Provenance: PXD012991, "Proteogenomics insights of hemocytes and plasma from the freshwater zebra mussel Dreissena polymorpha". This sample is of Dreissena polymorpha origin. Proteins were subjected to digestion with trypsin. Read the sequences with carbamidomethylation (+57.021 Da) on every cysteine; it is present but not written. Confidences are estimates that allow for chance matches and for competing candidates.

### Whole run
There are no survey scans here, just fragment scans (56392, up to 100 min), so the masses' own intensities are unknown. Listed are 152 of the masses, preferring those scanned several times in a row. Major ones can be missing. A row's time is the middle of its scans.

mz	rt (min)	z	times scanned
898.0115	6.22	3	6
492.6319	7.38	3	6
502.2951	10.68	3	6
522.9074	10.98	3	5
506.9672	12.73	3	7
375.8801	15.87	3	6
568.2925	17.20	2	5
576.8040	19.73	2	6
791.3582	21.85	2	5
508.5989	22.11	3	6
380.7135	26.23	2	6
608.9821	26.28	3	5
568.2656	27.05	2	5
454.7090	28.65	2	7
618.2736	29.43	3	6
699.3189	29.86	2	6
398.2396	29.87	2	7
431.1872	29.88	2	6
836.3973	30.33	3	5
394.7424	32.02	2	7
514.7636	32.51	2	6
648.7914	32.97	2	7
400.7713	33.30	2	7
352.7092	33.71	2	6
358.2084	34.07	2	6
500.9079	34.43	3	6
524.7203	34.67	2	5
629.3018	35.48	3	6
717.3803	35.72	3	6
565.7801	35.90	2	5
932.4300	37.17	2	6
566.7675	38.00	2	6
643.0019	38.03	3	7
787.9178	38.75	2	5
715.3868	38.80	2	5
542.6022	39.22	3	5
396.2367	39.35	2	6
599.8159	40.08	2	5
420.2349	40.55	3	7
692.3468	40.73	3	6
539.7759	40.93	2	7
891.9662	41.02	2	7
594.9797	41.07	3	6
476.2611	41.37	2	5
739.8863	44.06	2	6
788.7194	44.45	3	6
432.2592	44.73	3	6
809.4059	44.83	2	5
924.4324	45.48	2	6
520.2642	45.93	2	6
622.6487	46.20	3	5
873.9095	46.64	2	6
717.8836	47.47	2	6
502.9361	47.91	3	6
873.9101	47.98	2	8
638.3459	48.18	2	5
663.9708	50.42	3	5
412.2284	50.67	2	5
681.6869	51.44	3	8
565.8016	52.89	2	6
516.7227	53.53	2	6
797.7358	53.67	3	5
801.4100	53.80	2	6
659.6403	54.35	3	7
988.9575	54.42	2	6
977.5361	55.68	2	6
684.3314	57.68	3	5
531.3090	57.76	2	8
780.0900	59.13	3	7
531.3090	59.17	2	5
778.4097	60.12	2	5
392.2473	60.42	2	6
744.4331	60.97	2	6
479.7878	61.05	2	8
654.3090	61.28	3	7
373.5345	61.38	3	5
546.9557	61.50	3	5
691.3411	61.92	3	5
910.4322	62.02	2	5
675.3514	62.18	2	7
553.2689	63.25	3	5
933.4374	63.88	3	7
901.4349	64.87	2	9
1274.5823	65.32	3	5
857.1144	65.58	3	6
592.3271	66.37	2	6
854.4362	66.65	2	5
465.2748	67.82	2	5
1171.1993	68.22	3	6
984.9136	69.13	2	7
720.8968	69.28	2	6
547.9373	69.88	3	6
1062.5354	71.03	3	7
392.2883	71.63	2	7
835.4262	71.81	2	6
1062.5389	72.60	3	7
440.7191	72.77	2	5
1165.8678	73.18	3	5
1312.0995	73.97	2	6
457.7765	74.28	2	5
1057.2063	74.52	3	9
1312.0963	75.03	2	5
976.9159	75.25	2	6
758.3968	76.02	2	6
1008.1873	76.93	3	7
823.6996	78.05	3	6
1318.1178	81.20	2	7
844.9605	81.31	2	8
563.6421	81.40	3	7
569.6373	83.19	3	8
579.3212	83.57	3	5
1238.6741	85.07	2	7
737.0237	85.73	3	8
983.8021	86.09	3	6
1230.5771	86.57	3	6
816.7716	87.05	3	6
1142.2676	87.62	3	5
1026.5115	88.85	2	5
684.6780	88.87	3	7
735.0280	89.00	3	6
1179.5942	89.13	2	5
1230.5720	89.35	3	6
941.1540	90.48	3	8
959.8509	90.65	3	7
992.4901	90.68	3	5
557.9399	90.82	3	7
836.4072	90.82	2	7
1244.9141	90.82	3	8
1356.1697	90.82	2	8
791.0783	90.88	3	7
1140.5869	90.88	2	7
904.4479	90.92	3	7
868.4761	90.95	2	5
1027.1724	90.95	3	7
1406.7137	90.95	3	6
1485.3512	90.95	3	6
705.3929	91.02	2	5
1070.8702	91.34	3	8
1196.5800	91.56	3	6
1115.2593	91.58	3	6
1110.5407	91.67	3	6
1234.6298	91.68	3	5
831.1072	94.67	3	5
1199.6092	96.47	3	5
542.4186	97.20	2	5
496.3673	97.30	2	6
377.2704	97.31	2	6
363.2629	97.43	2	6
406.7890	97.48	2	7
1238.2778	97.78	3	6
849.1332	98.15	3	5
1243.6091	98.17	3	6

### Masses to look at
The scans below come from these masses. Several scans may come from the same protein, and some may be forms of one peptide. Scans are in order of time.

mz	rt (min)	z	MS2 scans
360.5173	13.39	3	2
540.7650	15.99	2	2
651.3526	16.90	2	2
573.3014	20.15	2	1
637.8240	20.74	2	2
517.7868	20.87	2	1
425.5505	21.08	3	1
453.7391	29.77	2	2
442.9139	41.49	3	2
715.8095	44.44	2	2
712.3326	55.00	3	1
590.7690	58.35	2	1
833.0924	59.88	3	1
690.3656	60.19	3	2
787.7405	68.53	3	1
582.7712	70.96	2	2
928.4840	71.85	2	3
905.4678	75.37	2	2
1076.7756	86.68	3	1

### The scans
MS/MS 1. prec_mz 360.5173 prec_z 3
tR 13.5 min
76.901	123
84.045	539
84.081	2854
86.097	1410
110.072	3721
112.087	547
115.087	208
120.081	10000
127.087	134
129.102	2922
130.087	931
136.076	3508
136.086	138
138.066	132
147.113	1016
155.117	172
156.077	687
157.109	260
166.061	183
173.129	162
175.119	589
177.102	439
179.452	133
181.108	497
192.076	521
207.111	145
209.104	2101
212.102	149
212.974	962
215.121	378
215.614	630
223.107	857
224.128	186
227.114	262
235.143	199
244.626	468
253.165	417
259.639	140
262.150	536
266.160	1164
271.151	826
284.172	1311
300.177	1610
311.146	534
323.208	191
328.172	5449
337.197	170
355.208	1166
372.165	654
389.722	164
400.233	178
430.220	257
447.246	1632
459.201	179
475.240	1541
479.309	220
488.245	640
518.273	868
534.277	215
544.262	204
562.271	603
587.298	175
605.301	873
Proposed peptide: RNGFSYAHK (prob. 99%)
Source protein: Actin-modulator (DPMN_004108, A0A9D4RVD9)
Peak assignments: 84.081 -> immonium K-NH3, 110.072 -> immonium H, 112.087 -> immonium R-NH3, 120.081 -> immonium F, 129.102 -> y1-H2O, 130.087 -> y1-NH3, 136.076 -> immonium Y, 147.113 -> y1, 156.077 -> b3-NH3^2+, 181.108 -> int. AH-CO, 209.104 -> int. AH, 259.639 -> y4^2+, 266.160 -> y2-H2O, 271.151 -> b2, 284.172 -> y2, 300.177 -> a3, 311.146 -> b3-NH3, 328.172 -> b3, 337.197 -> y3-H2O, 355.208 -> y3, 372.165 -> int. YAH, 447.246 -> a4, 459.201 -> int. SYAH, 475.240 -> b4, 518.273 -> y4, 534.277 -> a5, 544.262 -> b5-H2O, 562.271 -> b5, 587.298 -> y5-H2O, 605.301 -> y5

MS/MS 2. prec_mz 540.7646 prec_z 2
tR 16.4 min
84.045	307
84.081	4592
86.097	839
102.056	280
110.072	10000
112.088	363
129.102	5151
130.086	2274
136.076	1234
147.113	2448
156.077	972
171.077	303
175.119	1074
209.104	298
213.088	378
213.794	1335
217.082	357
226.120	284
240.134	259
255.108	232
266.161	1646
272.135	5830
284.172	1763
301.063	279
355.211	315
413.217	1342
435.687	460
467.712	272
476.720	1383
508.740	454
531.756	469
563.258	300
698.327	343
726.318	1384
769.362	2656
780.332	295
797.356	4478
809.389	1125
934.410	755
Relative to scan 1, this peptide measures about 0.98 Da heavier. The peaks in common include that scan's y1, y2 and y3. Shifted by that mass: that scan's b2 to 272.135, b5 to 563.258.
Proposed peptide: RN[Deamidated]GFSYAHK (prob. 99%)
Source protein: Actin-modulator (DPMN_004108, A0A9D4RVD9)
Peak assignments: 84.081 -> immonium K-NH3, 110.072 -> immonium H, 112.088 -> immonium R-NH3, 129.102 -> y1-H2O, 130.086 -> y1-NH3, 136.076 -> immonium Y, 147.113 -> y1, 209.104 -> int. AH, 255.108 -> b2-NH3, 266.161 -> y2-H2O, 272.135 -> b2, 284.172 -> y2, 355.211 -> y3, 467.712 -> b8^2+, 531.756 -> p-H2O^2+, 563.258 -> b5, 698.327 -> a6, 726.318 -> b6, 769.362 -> a7, 780.332 -> b7-NH3, 797.356 -> b7, 809.389 -> y7, 934.410 -> b8

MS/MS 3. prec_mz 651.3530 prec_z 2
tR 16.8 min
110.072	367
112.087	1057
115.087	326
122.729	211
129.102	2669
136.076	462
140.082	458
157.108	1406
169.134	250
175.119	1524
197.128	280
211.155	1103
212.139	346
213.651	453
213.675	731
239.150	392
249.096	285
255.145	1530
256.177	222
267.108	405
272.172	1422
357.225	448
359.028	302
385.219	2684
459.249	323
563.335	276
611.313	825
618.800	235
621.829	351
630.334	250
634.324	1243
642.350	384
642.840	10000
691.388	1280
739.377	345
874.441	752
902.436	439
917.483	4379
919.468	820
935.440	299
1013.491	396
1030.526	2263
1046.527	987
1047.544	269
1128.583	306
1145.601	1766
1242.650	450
Proposed peptide: RVEPEQYKPR (prob. 99%)
Source protein: Actin-modulator (DPMN_004108, A0A9D4RVD9)
Peak assignments: 112.087 -> immonium R-NH3, 136.076 -> immonium Y, 157.108 -> y1-H2O, 175.119 -> y1, 239.150 -> b2-NH3, 255.145 -> y2-NH3, 256.177 -> b2, 272.172 -> y2, 357.225 -> a3, 385.219 -> b3, 459.249 -> y7^2+, 563.335 -> y4, 611.313 -> b5, 642.350 -> p-H2O^2+, 642.840 -> p-NH3^2+, 691.388 -> y5, 739.377 -> b6, 874.441 -> a7, 902.436 -> b7, 917.483 -> y7, 1030.526 -> b8, 1046.527 -> y8, 1145.601 -> y9

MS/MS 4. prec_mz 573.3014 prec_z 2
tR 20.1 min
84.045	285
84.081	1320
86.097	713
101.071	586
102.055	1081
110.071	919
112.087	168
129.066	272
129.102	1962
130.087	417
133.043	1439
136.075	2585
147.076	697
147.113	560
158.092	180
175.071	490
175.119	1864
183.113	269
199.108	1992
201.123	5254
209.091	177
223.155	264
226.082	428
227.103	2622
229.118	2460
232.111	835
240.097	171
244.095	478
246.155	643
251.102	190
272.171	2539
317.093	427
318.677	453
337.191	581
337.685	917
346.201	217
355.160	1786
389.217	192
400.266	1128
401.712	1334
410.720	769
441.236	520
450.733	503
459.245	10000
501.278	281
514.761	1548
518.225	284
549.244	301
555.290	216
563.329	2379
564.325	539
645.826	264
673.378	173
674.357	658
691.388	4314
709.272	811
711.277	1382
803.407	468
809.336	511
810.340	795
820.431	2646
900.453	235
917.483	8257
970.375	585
Compared with scan 3, this peptide measures about 156.10 Da lighter. The peaks in common include scan 3's y1, y2, y4, y5, y7 and y7^2+. Moved by the same mass: that scan's b3 to 229.118 (b2 here).
Proposed peptide: VEPEQYKPR (prob. 99%)
Source protein: Actin-modulator (DPMN_004108, A0A9D4RVD9)
Peak assignments: 84.045 -> immonium E-H2O, 84.081 -> immonium K-NH3, 101.071 -> immonium Q, 102.055 -> immonium E, 112.087 -> immonium R-NH3, 136.075 -> immonium Y, 158.092 -> y1-NH3, 175.119 -> y1, 199.108 -> int. EP-CO, 201.123 -> a2, 209.091 -> int. EP-H2O, 227.103 -> int. EP, 229.118 -> b2, 272.171 -> y2, 337.685 -> y5-NH3^2+, 346.201 -> y5^2+, 355.160 -> int. PEQ, 389.217 -> int. YKP, 400.266 -> y3, 401.712 -> y6-H2O^2+, 410.720 -> y6^2+, 450.733 -> y7-NH3^2+, 459.245 -> y7^2+, 514.761 -> y8-H2O^2+, 518.225 -> int. PEQY, 563.329 -> y4, 674.357 -> y5-NH3, 691.388 -> y5, 803.407 -> y6-NH3, 820.431 -> y6, 900.453 -> y7-NH3, 917.483 -> y7

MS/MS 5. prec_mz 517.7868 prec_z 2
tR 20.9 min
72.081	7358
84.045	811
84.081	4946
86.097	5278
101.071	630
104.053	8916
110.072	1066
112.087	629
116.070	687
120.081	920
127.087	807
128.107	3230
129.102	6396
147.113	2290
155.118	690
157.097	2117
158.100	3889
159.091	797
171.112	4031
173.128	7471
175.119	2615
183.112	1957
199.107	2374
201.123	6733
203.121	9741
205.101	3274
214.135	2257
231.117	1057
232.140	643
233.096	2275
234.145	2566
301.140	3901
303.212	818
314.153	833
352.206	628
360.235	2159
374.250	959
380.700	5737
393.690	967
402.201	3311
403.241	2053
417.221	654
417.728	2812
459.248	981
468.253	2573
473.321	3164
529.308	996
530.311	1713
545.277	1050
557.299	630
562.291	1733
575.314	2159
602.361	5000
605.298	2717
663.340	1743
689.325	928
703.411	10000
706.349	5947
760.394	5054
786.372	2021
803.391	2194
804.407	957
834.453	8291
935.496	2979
Proposed peptide: VTMTEVARK (prob. 99%)
Source protein: Actin-modulator (DPMN_004108, A0A9D4RVD9)
Peak assignments: 72.081 -> immonium V, 84.045 -> immonium E-H2O, 84.081 -> immonium K-NH3, 104.053 -> immonium M, 112.087 -> immonium R-NH3, 129.102 -> y1-H2O, 147.113 -> y1, 173.128 -> a2, 183.112 -> b2-H2O, 201.123 -> b2, 303.212 -> y2, 314.153 -> b3-H2O, 352.206 -> y6^2+, 374.250 -> y3, 417.728 -> y7^2+, 459.248 -> y8-H2O^2+, 468.253 -> y8^2+, 473.321 -> y4, 602.361 -> y5, 703.411 -> y6, 834.453 -> y7, 935.496 -> y8

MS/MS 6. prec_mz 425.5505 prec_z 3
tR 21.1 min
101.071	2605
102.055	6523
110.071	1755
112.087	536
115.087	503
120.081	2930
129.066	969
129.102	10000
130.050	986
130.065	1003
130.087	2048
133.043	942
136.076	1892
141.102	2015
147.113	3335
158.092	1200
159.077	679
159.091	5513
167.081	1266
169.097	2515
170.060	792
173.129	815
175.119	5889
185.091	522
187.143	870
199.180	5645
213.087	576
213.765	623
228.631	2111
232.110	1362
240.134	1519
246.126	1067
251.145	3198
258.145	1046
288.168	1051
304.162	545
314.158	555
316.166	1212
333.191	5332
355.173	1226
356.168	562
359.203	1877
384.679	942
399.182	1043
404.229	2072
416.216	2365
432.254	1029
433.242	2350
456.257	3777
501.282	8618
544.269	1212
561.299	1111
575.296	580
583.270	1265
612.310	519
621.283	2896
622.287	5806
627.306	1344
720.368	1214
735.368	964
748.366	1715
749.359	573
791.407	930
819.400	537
Proposed peptide: KESAQTEPAWK (prob. 99%)
Source protein: Actin-modulator (DPMN_004108, A0A9D4RVD9)
Peak assignments: 101.071 -> immonium Q, 102.055 -> immonium E, 129.102 -> y1-H2O, 130.087 -> y1-NH3, 147.113 -> y1, 159.091 -> immonium W, 240.134 -> b2-H2O, 251.145 -> y4^2+, 258.145 -> b2, 314.158 -> b6-H2O^2+, 316.166 -> y2-NH3, 333.191 -> y2, 404.229 -> y3, 416.216 -> b4, 501.282 -> y4, 544.269 -> b5, 612.310 -> y5-H2O, 627.306 -> b6-H2O

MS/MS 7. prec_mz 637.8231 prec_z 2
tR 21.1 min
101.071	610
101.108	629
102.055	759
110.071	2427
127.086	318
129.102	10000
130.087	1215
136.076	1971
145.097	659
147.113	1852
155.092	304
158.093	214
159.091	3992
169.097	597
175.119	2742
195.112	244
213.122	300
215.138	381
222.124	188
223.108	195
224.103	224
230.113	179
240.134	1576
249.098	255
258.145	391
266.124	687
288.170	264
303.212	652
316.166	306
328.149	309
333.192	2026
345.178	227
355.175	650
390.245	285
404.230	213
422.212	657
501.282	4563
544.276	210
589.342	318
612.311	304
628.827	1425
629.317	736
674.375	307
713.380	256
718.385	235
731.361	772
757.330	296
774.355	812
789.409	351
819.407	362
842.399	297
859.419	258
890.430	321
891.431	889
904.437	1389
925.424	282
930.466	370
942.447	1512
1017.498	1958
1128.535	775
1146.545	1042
Same neutral mass as scan 6, in a different charge state and at about the same time. The peaks in common include scan 6's b2, b5, y1, y2, y3 and y4.
Proposed peptide: KESAQTEPAWK (prob. 99%)
Source protein: Actin-modulator (DPMN_004108, A0A9D4RVD9)
Peak assignments: 101.071 -> immonium Q, 101.108 -> a1, 102.055 -> immonium E, 129.102 -> y1-H2O, 130.087 -> y1-NH3, 147.113 -> y1, 159.091 -> immonium W, 169.097 -> int. PA, 230.113 -> int. QT, 240.134 -> b2-H2O, 258.145 -> b2, 316.166 -> y2-NH3, 328.149 -> b3-NH3, 333.192 -> y2, 345.178 -> b3, 355.175 -> int. PAW, 404.230 -> y3, 501.282 -> y4, 544.276 -> b5, 612.311 -> y5-H2O, 628.827 -> p-H2O^2+, 629.317 -> p-NH3^2+, 731.361 -> y6, 757.330 -> b7-NH3, 774.355 -> b7, 842.399 -> y7-NH3, 859.419 -> y7, 925.424 -> b9-NH3, 930.466 -> y8, 942.447 -> b9, 1017.498 -> y9, 1128.535 -> b10, 1146.545 -> y10

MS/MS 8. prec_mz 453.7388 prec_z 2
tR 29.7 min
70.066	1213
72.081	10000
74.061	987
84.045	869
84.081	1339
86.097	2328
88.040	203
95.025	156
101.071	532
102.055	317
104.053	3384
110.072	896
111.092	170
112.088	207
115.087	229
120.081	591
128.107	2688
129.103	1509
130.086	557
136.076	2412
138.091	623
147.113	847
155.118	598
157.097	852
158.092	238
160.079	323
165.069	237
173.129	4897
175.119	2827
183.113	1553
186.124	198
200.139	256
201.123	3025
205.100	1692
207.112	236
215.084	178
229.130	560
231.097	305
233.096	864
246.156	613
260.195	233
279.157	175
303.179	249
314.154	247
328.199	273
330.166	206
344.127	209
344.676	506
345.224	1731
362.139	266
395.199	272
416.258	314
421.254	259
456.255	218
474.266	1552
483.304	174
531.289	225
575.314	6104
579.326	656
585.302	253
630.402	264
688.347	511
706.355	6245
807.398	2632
Against scan 5, the neutral mass is about 128.10 Da lighter. The peaks in common include that scan's b2. Moved by the same mass: scan 5's y2 to 175.119 (y1 here), y3 to 246.156 (y2 here), y4 to 345.224 (y3 here), y5 to 474.266 (y4 here), y6 to 575.314 (y5 here).
Proposed peptide: VTMTEVAR (prob. 99%)
Source protein: Actin-modulator (DPMN_004108, A0A9D4RVD9)
Peak assignments: 72.081 -> immonium V, 74.061 -> immonium T, 84.045 -> immonium E-H2O, 102.055 -> immonium E, 104.053 -> immonium M, 112.088 -> immonium R-NH3, 158.092 -> y1-NH3, 173.129 -> a2, 175.119 -> y1, 183.113 -> b2-H2O, 201.123 -> b2, 205.100 -> int. TM-CO, 215.084 -> int. TM-H2O, 229.130 -> y2-NH3, 231.097 -> int. TE, 233.096 -> int. TM, 246.156 -> y2, 279.157 -> y5-H2O^2+, 314.154 -> b3-H2O, 328.199 -> y3-NH3, 330.166 -> int. TEV, 344.127 -> int. MTE-H2O, 344.676 -> y6-H2O^2+, 345.224 -> y3, 362.139 -> int. MTE, 395.199 -> y7-H2O^2+, 456.255 -> y4-H2O, 474.266 -> y4, 575.314 -> y5, 688.347 -> y6-H2O, 706.355 -> y6, 807.398 -> y7

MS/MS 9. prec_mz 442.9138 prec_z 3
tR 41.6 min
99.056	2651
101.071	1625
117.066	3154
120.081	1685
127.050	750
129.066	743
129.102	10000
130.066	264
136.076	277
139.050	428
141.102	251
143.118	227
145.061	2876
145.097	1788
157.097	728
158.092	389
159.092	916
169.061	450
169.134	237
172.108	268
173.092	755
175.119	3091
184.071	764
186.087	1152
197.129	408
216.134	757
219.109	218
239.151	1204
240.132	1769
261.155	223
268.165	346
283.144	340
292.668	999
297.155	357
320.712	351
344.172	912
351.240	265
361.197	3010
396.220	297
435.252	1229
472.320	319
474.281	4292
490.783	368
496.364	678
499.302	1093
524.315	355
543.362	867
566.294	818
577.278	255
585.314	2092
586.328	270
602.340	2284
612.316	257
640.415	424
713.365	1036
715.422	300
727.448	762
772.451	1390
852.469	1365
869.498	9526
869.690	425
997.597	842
Proposed peptide: GSGQKPGLQIWR (prob. 99%)
Source protein: Actin-modulator (DPMN_004108, A0A9D4RVD9)
Peak assignments: 101.071 -> immonium Q, 117.066 -> a2, 127.050 -> b2-H2O, 145.061 -> b2, 158.092 -> y1-NH3, 159.092 -> immonium W, 175.119 -> y1, 184.071 -> b3-H2O, 186.087 -> int. GQ, 268.165 -> int. PGL, 344.172 -> y2-NH3, 361.197 -> y2, 435.252 -> y7^2+, 474.281 -> y3, 490.783 -> y8-NH3^2+, 499.302 -> y8^2+, 585.314 -> y4-NH3, 602.340 -> y4, 612.316 -> b7, 715.422 -> y5, 772.451 -> y6, 852.469 -> y7-NH3, 869.498 -> y7, 997.597 -> y8

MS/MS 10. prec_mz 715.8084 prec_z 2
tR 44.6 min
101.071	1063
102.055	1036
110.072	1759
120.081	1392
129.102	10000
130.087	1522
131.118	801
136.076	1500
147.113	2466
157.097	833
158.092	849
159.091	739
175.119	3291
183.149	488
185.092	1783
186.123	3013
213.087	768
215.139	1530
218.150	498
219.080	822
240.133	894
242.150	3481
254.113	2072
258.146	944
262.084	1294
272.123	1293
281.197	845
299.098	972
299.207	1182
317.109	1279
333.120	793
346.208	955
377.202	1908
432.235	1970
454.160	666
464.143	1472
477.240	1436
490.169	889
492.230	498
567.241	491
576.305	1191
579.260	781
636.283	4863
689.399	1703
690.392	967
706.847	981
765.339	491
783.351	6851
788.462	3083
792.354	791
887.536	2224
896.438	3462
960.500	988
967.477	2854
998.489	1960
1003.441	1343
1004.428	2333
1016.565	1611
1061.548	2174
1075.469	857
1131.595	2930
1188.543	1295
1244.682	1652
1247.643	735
Proposed peptide: DSNM[Oxidation]ALFGSDTEK (prob. 99%)
Source protein: Actin-modulator (DPMN_004108, A0A9D4RVD9)
Peak assignments: 102.055 -> immonium E, 120.081 -> immonium F, 129.102 -> y1-H2O, 130.087 -> y1-NH3, 147.113 -> y1, 258.146 -> y2-H2O, 299.098 -> b3-H2O, 317.109 -> b3, 333.120 -> int. NM[Oxidation]A, 377.202 -> y3, 464.143 -> b4, 492.230 -> y4, 579.260 -> y5, 636.283 -> y6, 765.339 -> y7-H2O, 783.351 -> y7, 896.438 -> y8, 967.477 -> y9

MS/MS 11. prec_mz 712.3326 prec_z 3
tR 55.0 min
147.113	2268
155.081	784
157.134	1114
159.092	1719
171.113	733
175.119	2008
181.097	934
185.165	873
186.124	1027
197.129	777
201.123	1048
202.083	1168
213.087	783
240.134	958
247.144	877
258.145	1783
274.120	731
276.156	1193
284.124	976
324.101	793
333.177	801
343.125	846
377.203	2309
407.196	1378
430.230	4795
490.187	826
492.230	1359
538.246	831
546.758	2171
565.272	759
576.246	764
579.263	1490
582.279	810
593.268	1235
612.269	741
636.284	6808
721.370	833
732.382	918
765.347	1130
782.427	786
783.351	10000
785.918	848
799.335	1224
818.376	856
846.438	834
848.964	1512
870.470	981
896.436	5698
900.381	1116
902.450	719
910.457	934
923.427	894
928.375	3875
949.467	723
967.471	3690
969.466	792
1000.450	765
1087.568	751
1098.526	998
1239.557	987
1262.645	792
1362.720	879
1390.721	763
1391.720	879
Against scan 10, this peptide measures about 704.37 Da heavier. The peaks in common include that scan's y1, y3, y4, y5, y6, y7, y8 and y9.
Proposed peptide: KYDWKDSNMALFGSDTEK (prob. 99%)
Source protein: Actin-modulator (DPMN_004108, A0A9D4RVD9)
Peak assignments: 147.113 -> y1, 159.092 -> immonium W, 202.083 -> int. SN, 258.145 -> y2-H2O, 276.156 -> y2, 377.203 -> y3, 407.196 -> b3, 492.230 -> y4, 576.246 -> b4-NH3, 579.263 -> y5, 593.268 -> b4, 636.284 -> y6, 721.370 -> b5, 765.347 -> y7-H2O, 783.351 -> y7, 896.436 -> y8, 923.427 -> b7, 949.467 -> y9-H2O, 967.471 -> y9, 1239.557 -> b10

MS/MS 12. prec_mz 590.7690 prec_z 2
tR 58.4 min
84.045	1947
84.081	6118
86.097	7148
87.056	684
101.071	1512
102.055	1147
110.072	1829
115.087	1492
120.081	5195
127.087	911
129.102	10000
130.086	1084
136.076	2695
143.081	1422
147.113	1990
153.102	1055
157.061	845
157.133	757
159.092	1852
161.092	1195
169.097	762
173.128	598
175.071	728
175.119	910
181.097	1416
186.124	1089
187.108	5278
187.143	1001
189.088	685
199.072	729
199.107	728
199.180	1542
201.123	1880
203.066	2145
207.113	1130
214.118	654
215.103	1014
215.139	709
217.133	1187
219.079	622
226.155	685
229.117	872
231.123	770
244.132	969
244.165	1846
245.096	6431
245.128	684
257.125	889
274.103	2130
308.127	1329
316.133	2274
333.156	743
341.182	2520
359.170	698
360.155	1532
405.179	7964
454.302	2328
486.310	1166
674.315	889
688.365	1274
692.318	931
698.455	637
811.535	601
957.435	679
Proposed peptide: SDAFNAAVPM[Oxidation]AA (prob. 90%)
Source protein: Actin-modulator (DPMN_004108, A0A9D4RVD9)
Peak assignments: 87.056 -> immonium N, 120.081 -> immonium F, 143.081 -> y2-H2O, 161.092 -> y2, 175.071 -> a2, 203.066 -> b2, 274.103 -> b3, 308.127 -> y3, 341.182 -> y4-CH4SO, 405.179 -> y4

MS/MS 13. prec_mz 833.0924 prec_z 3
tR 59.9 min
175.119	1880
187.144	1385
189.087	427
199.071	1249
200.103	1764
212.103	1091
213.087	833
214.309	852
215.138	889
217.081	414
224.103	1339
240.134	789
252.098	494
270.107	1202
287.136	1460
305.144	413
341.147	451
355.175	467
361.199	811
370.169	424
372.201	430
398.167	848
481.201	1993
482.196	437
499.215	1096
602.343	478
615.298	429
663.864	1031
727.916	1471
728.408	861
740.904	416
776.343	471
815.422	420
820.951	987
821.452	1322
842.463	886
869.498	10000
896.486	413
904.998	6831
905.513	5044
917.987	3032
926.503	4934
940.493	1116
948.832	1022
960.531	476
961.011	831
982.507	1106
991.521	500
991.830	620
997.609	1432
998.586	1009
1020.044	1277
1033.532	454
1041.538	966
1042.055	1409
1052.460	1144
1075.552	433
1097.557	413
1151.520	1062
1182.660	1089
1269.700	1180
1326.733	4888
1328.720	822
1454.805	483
Proposed peptide: unidentified

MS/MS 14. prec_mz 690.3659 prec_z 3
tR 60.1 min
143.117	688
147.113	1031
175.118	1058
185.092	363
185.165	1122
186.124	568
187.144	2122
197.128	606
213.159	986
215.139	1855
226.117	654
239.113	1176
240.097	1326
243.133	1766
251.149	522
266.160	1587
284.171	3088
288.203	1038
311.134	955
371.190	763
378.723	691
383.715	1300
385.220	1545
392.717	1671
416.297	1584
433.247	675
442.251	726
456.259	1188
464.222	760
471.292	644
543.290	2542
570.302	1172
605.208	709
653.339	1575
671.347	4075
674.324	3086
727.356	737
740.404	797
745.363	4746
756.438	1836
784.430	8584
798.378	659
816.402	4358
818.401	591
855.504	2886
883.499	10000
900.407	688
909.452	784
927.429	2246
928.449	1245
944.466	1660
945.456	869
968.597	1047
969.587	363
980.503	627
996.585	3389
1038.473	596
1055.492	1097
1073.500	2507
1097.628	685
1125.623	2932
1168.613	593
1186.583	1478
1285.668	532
Proposed peptide: GRNIETIVLEQAAMSATHK (prob. 99%)
Source protein: Actin-modulator (DPMN_004108, A0A9D4RVD9)
Peak assignments: 147.113 -> y1, 185.165 -> int. IV-CO, 187.144 -> int. TI-CO, 197.128 -> int. TI-H2O, 213.159 -> int. IV, 215.139 -> int. TI, 239.113 -> int. TH, 243.133 -> int. IE, 266.160 -> y2-H2O, 284.171 -> y2, 371.190 -> int. LEQ, 383.715 -> b7-H2O^2+, 385.220 -> y3, 392.717 -> b7^2+, 433.247 -> b8-H2O^2+, 442.251 -> b8^2+, 456.259 -> y4, 464.222 -> y9-NH3^2+, 543.290 -> y5, 570.302 -> b5, 653.339 -> b6-H2O, 671.347 -> b6, 674.324 -> y6, 727.356 -> y7-H2O, 745.363 -> y7, 756.438 -> a7, 784.430 -> b7, 798.378 -> y8-H2O, 816.402 -> y8, 855.504 -> a8, 883.499 -> b8, 927.429 -> y9-NH3, 944.466 -> y9, 996.585 -> b9, 1055.492 -> y10-H2O, 1073.500 -> y10, 1097.628 -> a10, 1125.623 -> b10, 1186.583 -> y11, 1285.668 -> y12

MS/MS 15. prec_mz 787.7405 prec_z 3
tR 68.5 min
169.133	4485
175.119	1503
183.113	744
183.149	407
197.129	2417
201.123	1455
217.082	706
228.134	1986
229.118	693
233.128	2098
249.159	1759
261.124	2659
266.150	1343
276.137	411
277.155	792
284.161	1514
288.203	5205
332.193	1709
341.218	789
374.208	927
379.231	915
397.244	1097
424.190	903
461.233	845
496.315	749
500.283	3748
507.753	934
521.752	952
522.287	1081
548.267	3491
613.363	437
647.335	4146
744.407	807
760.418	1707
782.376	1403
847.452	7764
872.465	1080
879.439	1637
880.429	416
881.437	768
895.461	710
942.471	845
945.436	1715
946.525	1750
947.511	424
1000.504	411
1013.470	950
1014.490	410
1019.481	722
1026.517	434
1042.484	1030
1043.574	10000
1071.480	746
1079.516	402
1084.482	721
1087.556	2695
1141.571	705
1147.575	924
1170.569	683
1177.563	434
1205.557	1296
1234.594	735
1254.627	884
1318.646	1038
Proposed peptide: YLM[Oxidation]KTEYPYLPVSIVSEGQK (prob. 99%)
Source protein: Actin-modulator (DPMN_004108, A0A9D4RVD9)
Peak assignments: 169.133 -> int. PV-CO, 183.113 -> int. SI-H2O, 197.129 -> int. PV, 201.123 -> int. SI, 217.082 -> int. SE, 233.128 -> int. YP-CO, 249.159 -> a2, 261.124 -> int. YP, 266.150 -> int. PVS-H2O, 276.137 -> int. M[Oxidation]K, 277.155 -> b2, 284.161 -> int. PVS, 332.193 -> y3, 374.208 -> int. PYL, 397.244 -> int. LPVS, 424.190 -> b3, 461.233 -> y4, 496.315 -> int. PVSIV, 521.752 -> b8^2+, 522.287 -> y10^2+, 548.267 -> y5, 647.335 -> y6, 760.418 -> y7, 782.376 -> b6, 847.452 -> y8, 881.437 -> b7-CH4SO, 942.471 -> b16-NH3^2+, 945.436 -> b7, 946.525 -> y9, 1014.490 -> a8, 1042.484 -> b8, 1043.574 -> y10, 1177.563 -> a9, 1205.557 -> b9, 1318.646 -> b10

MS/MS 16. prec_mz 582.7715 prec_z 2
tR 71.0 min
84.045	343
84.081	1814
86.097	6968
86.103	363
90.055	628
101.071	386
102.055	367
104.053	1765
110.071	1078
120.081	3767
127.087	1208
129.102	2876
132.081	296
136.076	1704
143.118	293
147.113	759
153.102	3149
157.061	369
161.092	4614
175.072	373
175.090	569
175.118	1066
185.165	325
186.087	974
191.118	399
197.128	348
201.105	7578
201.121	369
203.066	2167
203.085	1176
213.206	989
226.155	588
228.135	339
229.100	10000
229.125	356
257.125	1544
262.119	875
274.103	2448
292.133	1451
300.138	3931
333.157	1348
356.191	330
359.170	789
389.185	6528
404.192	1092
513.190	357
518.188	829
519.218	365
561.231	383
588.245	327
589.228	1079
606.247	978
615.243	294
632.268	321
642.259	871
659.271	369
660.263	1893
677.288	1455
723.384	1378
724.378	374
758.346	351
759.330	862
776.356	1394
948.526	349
Relative to scan 12, the neutral mass is about 16.00 Da lighter. Shared peaks include scan 12's b2, b3 and y2. Moved by the same mass: scan 12's y3 to 292.133, y4 to 389.185.
Proposed peptide: SDAFNAAVPMAA (prob. 99%)
Source protein: Actin-modulator (DPMN_004108, A0A9D4RVD9)
Peak assignments: 90.055 -> y1, 104.053 -> immonium M, 120.081 -> immonium F, 161.092 -> y2, 175.072 -> a2, 203.066 -> b2, 257.125 -> int. NAA, 274.103 -> b3, 292.133 -> y3, 300.138 -> int. PMA, 333.157 -> int. AFN, 356.191 -> int. NAAV, 389.185 -> y4, 404.192 -> int. AFNA, 518.188 -> b5-NH3, 588.245 -> b6-H2O, 589.228 -> b6-NH3, 606.247 -> b6, 659.271 -> b7-H2O, 660.263 -> b7-NH3, 677.288 -> b7, 758.346 -> b8-H2O, 759.330 -> b8-NH3, 776.356 -> b8

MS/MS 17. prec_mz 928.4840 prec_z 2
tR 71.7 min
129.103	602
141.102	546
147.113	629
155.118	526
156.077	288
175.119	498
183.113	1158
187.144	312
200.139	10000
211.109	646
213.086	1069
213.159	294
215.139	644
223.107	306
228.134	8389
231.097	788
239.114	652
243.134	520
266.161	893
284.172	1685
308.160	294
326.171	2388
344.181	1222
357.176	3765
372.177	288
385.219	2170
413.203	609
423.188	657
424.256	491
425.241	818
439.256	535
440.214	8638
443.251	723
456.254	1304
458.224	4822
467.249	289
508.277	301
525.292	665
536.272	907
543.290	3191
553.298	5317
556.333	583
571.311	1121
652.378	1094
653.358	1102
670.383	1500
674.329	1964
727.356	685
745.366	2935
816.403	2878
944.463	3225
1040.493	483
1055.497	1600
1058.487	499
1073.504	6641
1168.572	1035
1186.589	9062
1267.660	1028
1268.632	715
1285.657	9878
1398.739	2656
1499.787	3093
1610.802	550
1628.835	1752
Against scan 14, this peptide measures about 213.12 Da lighter. Recurring here: scan 14's y5, y6, y7, y8, y9, y10, y11 and y12. Moved by the same mass: that scan's b5 to 357.176 (b3 here), b6 to 458.224 (b4 here), b7 to 571.311 (b5 here), b8 to 670.383 (b6 here).
Proposed peptide: NIETIVLEQAAMSATHK (prob. 99%)
Source protein: Actin-modulator (DPMN_004108, A0A9D4RVD9)
Peak assignments: 129.103 -> y1-H2O, 147.113 -> y1, 187.144 -> int. TI-CO, 200.139 -> a2, 211.109 -> b2-NH3, 213.086 -> int. ET-H2O, 213.159 -> int. IV, 215.139 -> int. TI, 228.134 -> b2, 231.097 -> int. ET, 239.114 -> int. TH, 243.134 -> int. IE, 266.161 -> y2-H2O, 284.172 -> y2, 326.171 -> int. IET-H2O, 344.181 -> int. IET, 357.176 -> b3, 385.219 -> y3, 440.214 -> b4-H2O, 443.251 -> int. ETIV, 456.254 -> y4, 458.224 -> b4, 543.290 -> y5, 553.298 -> b5-H2O, 571.311 -> b5, 670.383 -> b6, 674.329 -> y6, 727.356 -> y7-H2O, 745.366 -> y7, 816.403 -> y8, 944.463 -> y9, 1055.497 -> y10-H2O, 1073.504 -> y10, 1168.572 -> y11-H2O, 1186.589 -> y11, 1268.632 -> y12-NH3, 1285.657 -> y12, 1398.739 -> y13, 1499.787 -> y14, 1628.835 -> y15

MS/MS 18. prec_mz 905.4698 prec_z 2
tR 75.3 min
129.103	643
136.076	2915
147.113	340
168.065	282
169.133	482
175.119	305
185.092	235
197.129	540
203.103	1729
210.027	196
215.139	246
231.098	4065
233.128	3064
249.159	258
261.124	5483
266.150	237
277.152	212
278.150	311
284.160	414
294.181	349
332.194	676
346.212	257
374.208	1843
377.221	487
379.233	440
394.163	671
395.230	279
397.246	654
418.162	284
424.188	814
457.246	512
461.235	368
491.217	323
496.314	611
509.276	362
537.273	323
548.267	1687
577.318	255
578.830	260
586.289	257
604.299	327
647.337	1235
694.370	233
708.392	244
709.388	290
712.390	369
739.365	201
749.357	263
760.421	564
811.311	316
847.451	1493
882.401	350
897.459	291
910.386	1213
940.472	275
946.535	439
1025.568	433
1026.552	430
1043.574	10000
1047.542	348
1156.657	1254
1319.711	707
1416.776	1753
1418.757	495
Against scan 15, this peptide measures about 551.27 Da lighter. Recurring here: scan 15's y3, y4, y5, y6, y7, y8 and y10. Shifted by that mass: scan 15's b6 to 231.098 (b2 here), b7 to 394.163 (b3 here), b8 to 491.217 (b4 here).
Proposed peptide: TEYPYLPVSIVSEGQK (prob. 99%)
Source protein: Actin-modulator (DPMN_004108, A0A9D4RVD9)
Peak assignments: 129.103 -> y1-H2O, 136.076 -> immonium Y, 147.113 -> y1, 169.133 -> int. PV-CO, 197.129 -> int. PV, 203.103 -> a2, 231.098 -> b2, 233.128 -> int. YP-CO, 261.124 -> int. YP, 266.150 -> int. PVS-H2O, 284.160 -> int. PVS, 332.194 -> y3, 374.208 -> int. PYL, 394.163 -> b3, 397.246 -> int. LPVS, 424.188 -> int. YPY, 461.235 -> y4, 491.217 -> b4, 496.314 -> int. PVSIV, 537.273 -> int. YPYL, 548.267 -> y5, 578.830 -> y11^2+, 647.337 -> y6, 749.357 -> b6-H2O, 760.421 -> y7, 847.451 -> y8, 1025.568 -> y10-H2O, 1026.552 -> y10-NH3, 1043.574 -> y10, 1156.657 -> y11, 1319.711 -> y12, 1416.776 -> y13

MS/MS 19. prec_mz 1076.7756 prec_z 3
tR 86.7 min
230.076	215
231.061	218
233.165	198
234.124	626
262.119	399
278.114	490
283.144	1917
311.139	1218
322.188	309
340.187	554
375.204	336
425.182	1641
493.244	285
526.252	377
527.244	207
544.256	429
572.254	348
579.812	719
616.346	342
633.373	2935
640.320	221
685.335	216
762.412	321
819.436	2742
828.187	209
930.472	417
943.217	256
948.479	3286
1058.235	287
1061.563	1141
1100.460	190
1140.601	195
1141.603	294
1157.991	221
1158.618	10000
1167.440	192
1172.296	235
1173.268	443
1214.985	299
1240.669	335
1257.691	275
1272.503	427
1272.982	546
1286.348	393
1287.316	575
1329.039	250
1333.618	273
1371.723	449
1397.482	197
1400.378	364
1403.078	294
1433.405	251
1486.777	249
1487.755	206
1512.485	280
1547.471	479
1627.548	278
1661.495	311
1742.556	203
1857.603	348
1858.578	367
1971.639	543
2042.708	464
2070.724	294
Proposed peptide: FYNFLDDDDDDDDDDNVPIEGEPTLFR with a sodium ion in place of a proton (+21.982 Da); the site is not settled (prob. 90%)
Source protein: Actin-modulator (DPMN_004108, A0A9D4RVD9)
Peak assignments: 230.076 -> int. DN, 231.061 -> int. DD, 234.124 -> int. NF-CO, 262.119 -> int. NF, 278.114 -> int. YN, 283.144 -> a2, 311.139 -> b2, 322.188 -> y2, 340.187 -> int. PIE, 375.204 -> int. NFL, 425.182 -> b3, 526.252 -> int. PIEGE, 544.256 -> a4, 572.254 -> b4, 579.812 -> y10^2+, 616.346 -> y5-NH3, 633.373 -> y5, 685.335 -> b5, 762.412 -> y6, 819.436 -> y7, 930.472 -> y8-H2O, 948.479 -> y8, 1061.563 -> y9, 1140.601 -> y10-H2O, 1141.603 -> y10-NH3, 1158.618 -> y10, 1214.985 -> y21^2+, 1240.669 -> y11-NH3, 1257.691 -> y11, 1272.503 -> y22^2+, 1329.039 -> y23^2+, 1371.723 -> y12, 1397.482 -> b11, 1486.777 -> y13, 1512.485 -> b12, 1627.548 -> b13, 1742.556 -> b14, 1857.603 -> b15, 1971.639 -> b16, 2042.708 -> a17, 2070.724 -> b17

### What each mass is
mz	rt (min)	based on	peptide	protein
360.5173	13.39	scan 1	RNGFSYAHK	Actin-modulator (A0A9D4RVD9)
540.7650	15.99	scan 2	RN[Deamidated]GFSYAHK	Actin-modulator (A0A9D4RVD9)
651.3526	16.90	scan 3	RVEPEQYKPR	Actin-modulator (A0A9D4RVD9)
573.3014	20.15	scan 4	VEPEQYKPR	Actin-modulator (A0A9D4RVD9)
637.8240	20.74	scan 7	KESAQTEPAWK	Actin-modulator (A0A9D4RVD9)
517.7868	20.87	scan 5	VTMTEVARK	Actin-modulator (A0A9D4RVD9)
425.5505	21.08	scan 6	KESAQTEPAWK	Actin-modulator (A0A9D4RVD9)
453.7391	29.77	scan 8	VTMTEVAR	Actin-modulator (A0A9D4RVD9)
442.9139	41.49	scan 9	GSGQKPGLQIWR	Actin-modulator (A0A9D4RVD9)
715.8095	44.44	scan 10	DSNM[Oxidation]ALFGSDTEK	Actin-modulator (A0A9D4RVD9)
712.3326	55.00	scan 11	KYDWKDSNMALFGSDTEK	Actin-modulator (A0A9D4RVD9)
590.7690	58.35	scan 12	SDAFNAAVPM[Oxidation]AA	Actin-modulator (A0A9D4RVD9)
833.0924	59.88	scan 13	no label	-
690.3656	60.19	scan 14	GRNIETIVLEQAAMSATHK	Actin-modulator (A0A9D4RVD9)
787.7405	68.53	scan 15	YLM[Oxidation]KTEYPYLPVSIVSEGQK	Actin-modulator (A0A9D4RVD9)
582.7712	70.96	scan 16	SDAFNAAVPMAA	Actin-modulator (A0A9D4RVD9)
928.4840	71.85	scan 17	NIETIVLEQAAMSATHK	Actin-modulator (A0A9D4RVD9)
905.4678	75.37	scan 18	TEYPYLPVSIVSEGQK	Actin-modulator (A0A9D4RVD9)
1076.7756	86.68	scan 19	FYNFLDDDDDDDDDDNVPIEGEPTLFR, carrying a sodium ion in place of a proton (+21.982 Da) at an undetermined site	Actin-modulator (A0A9D4RVD9)

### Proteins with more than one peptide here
- Scans 1, 2, 3, 4, 5, 6, 7, 8, 9, 10, 11, 12, 14, 15, 16, 17, 18 and 19: 15 peptides of Actin-modulator (DPMN_004108, A0A9D4RVD9). These scans cover residues 60-77, 81-103, 209-218, 229-237, 283-328 and 379-419 of its 419 residues.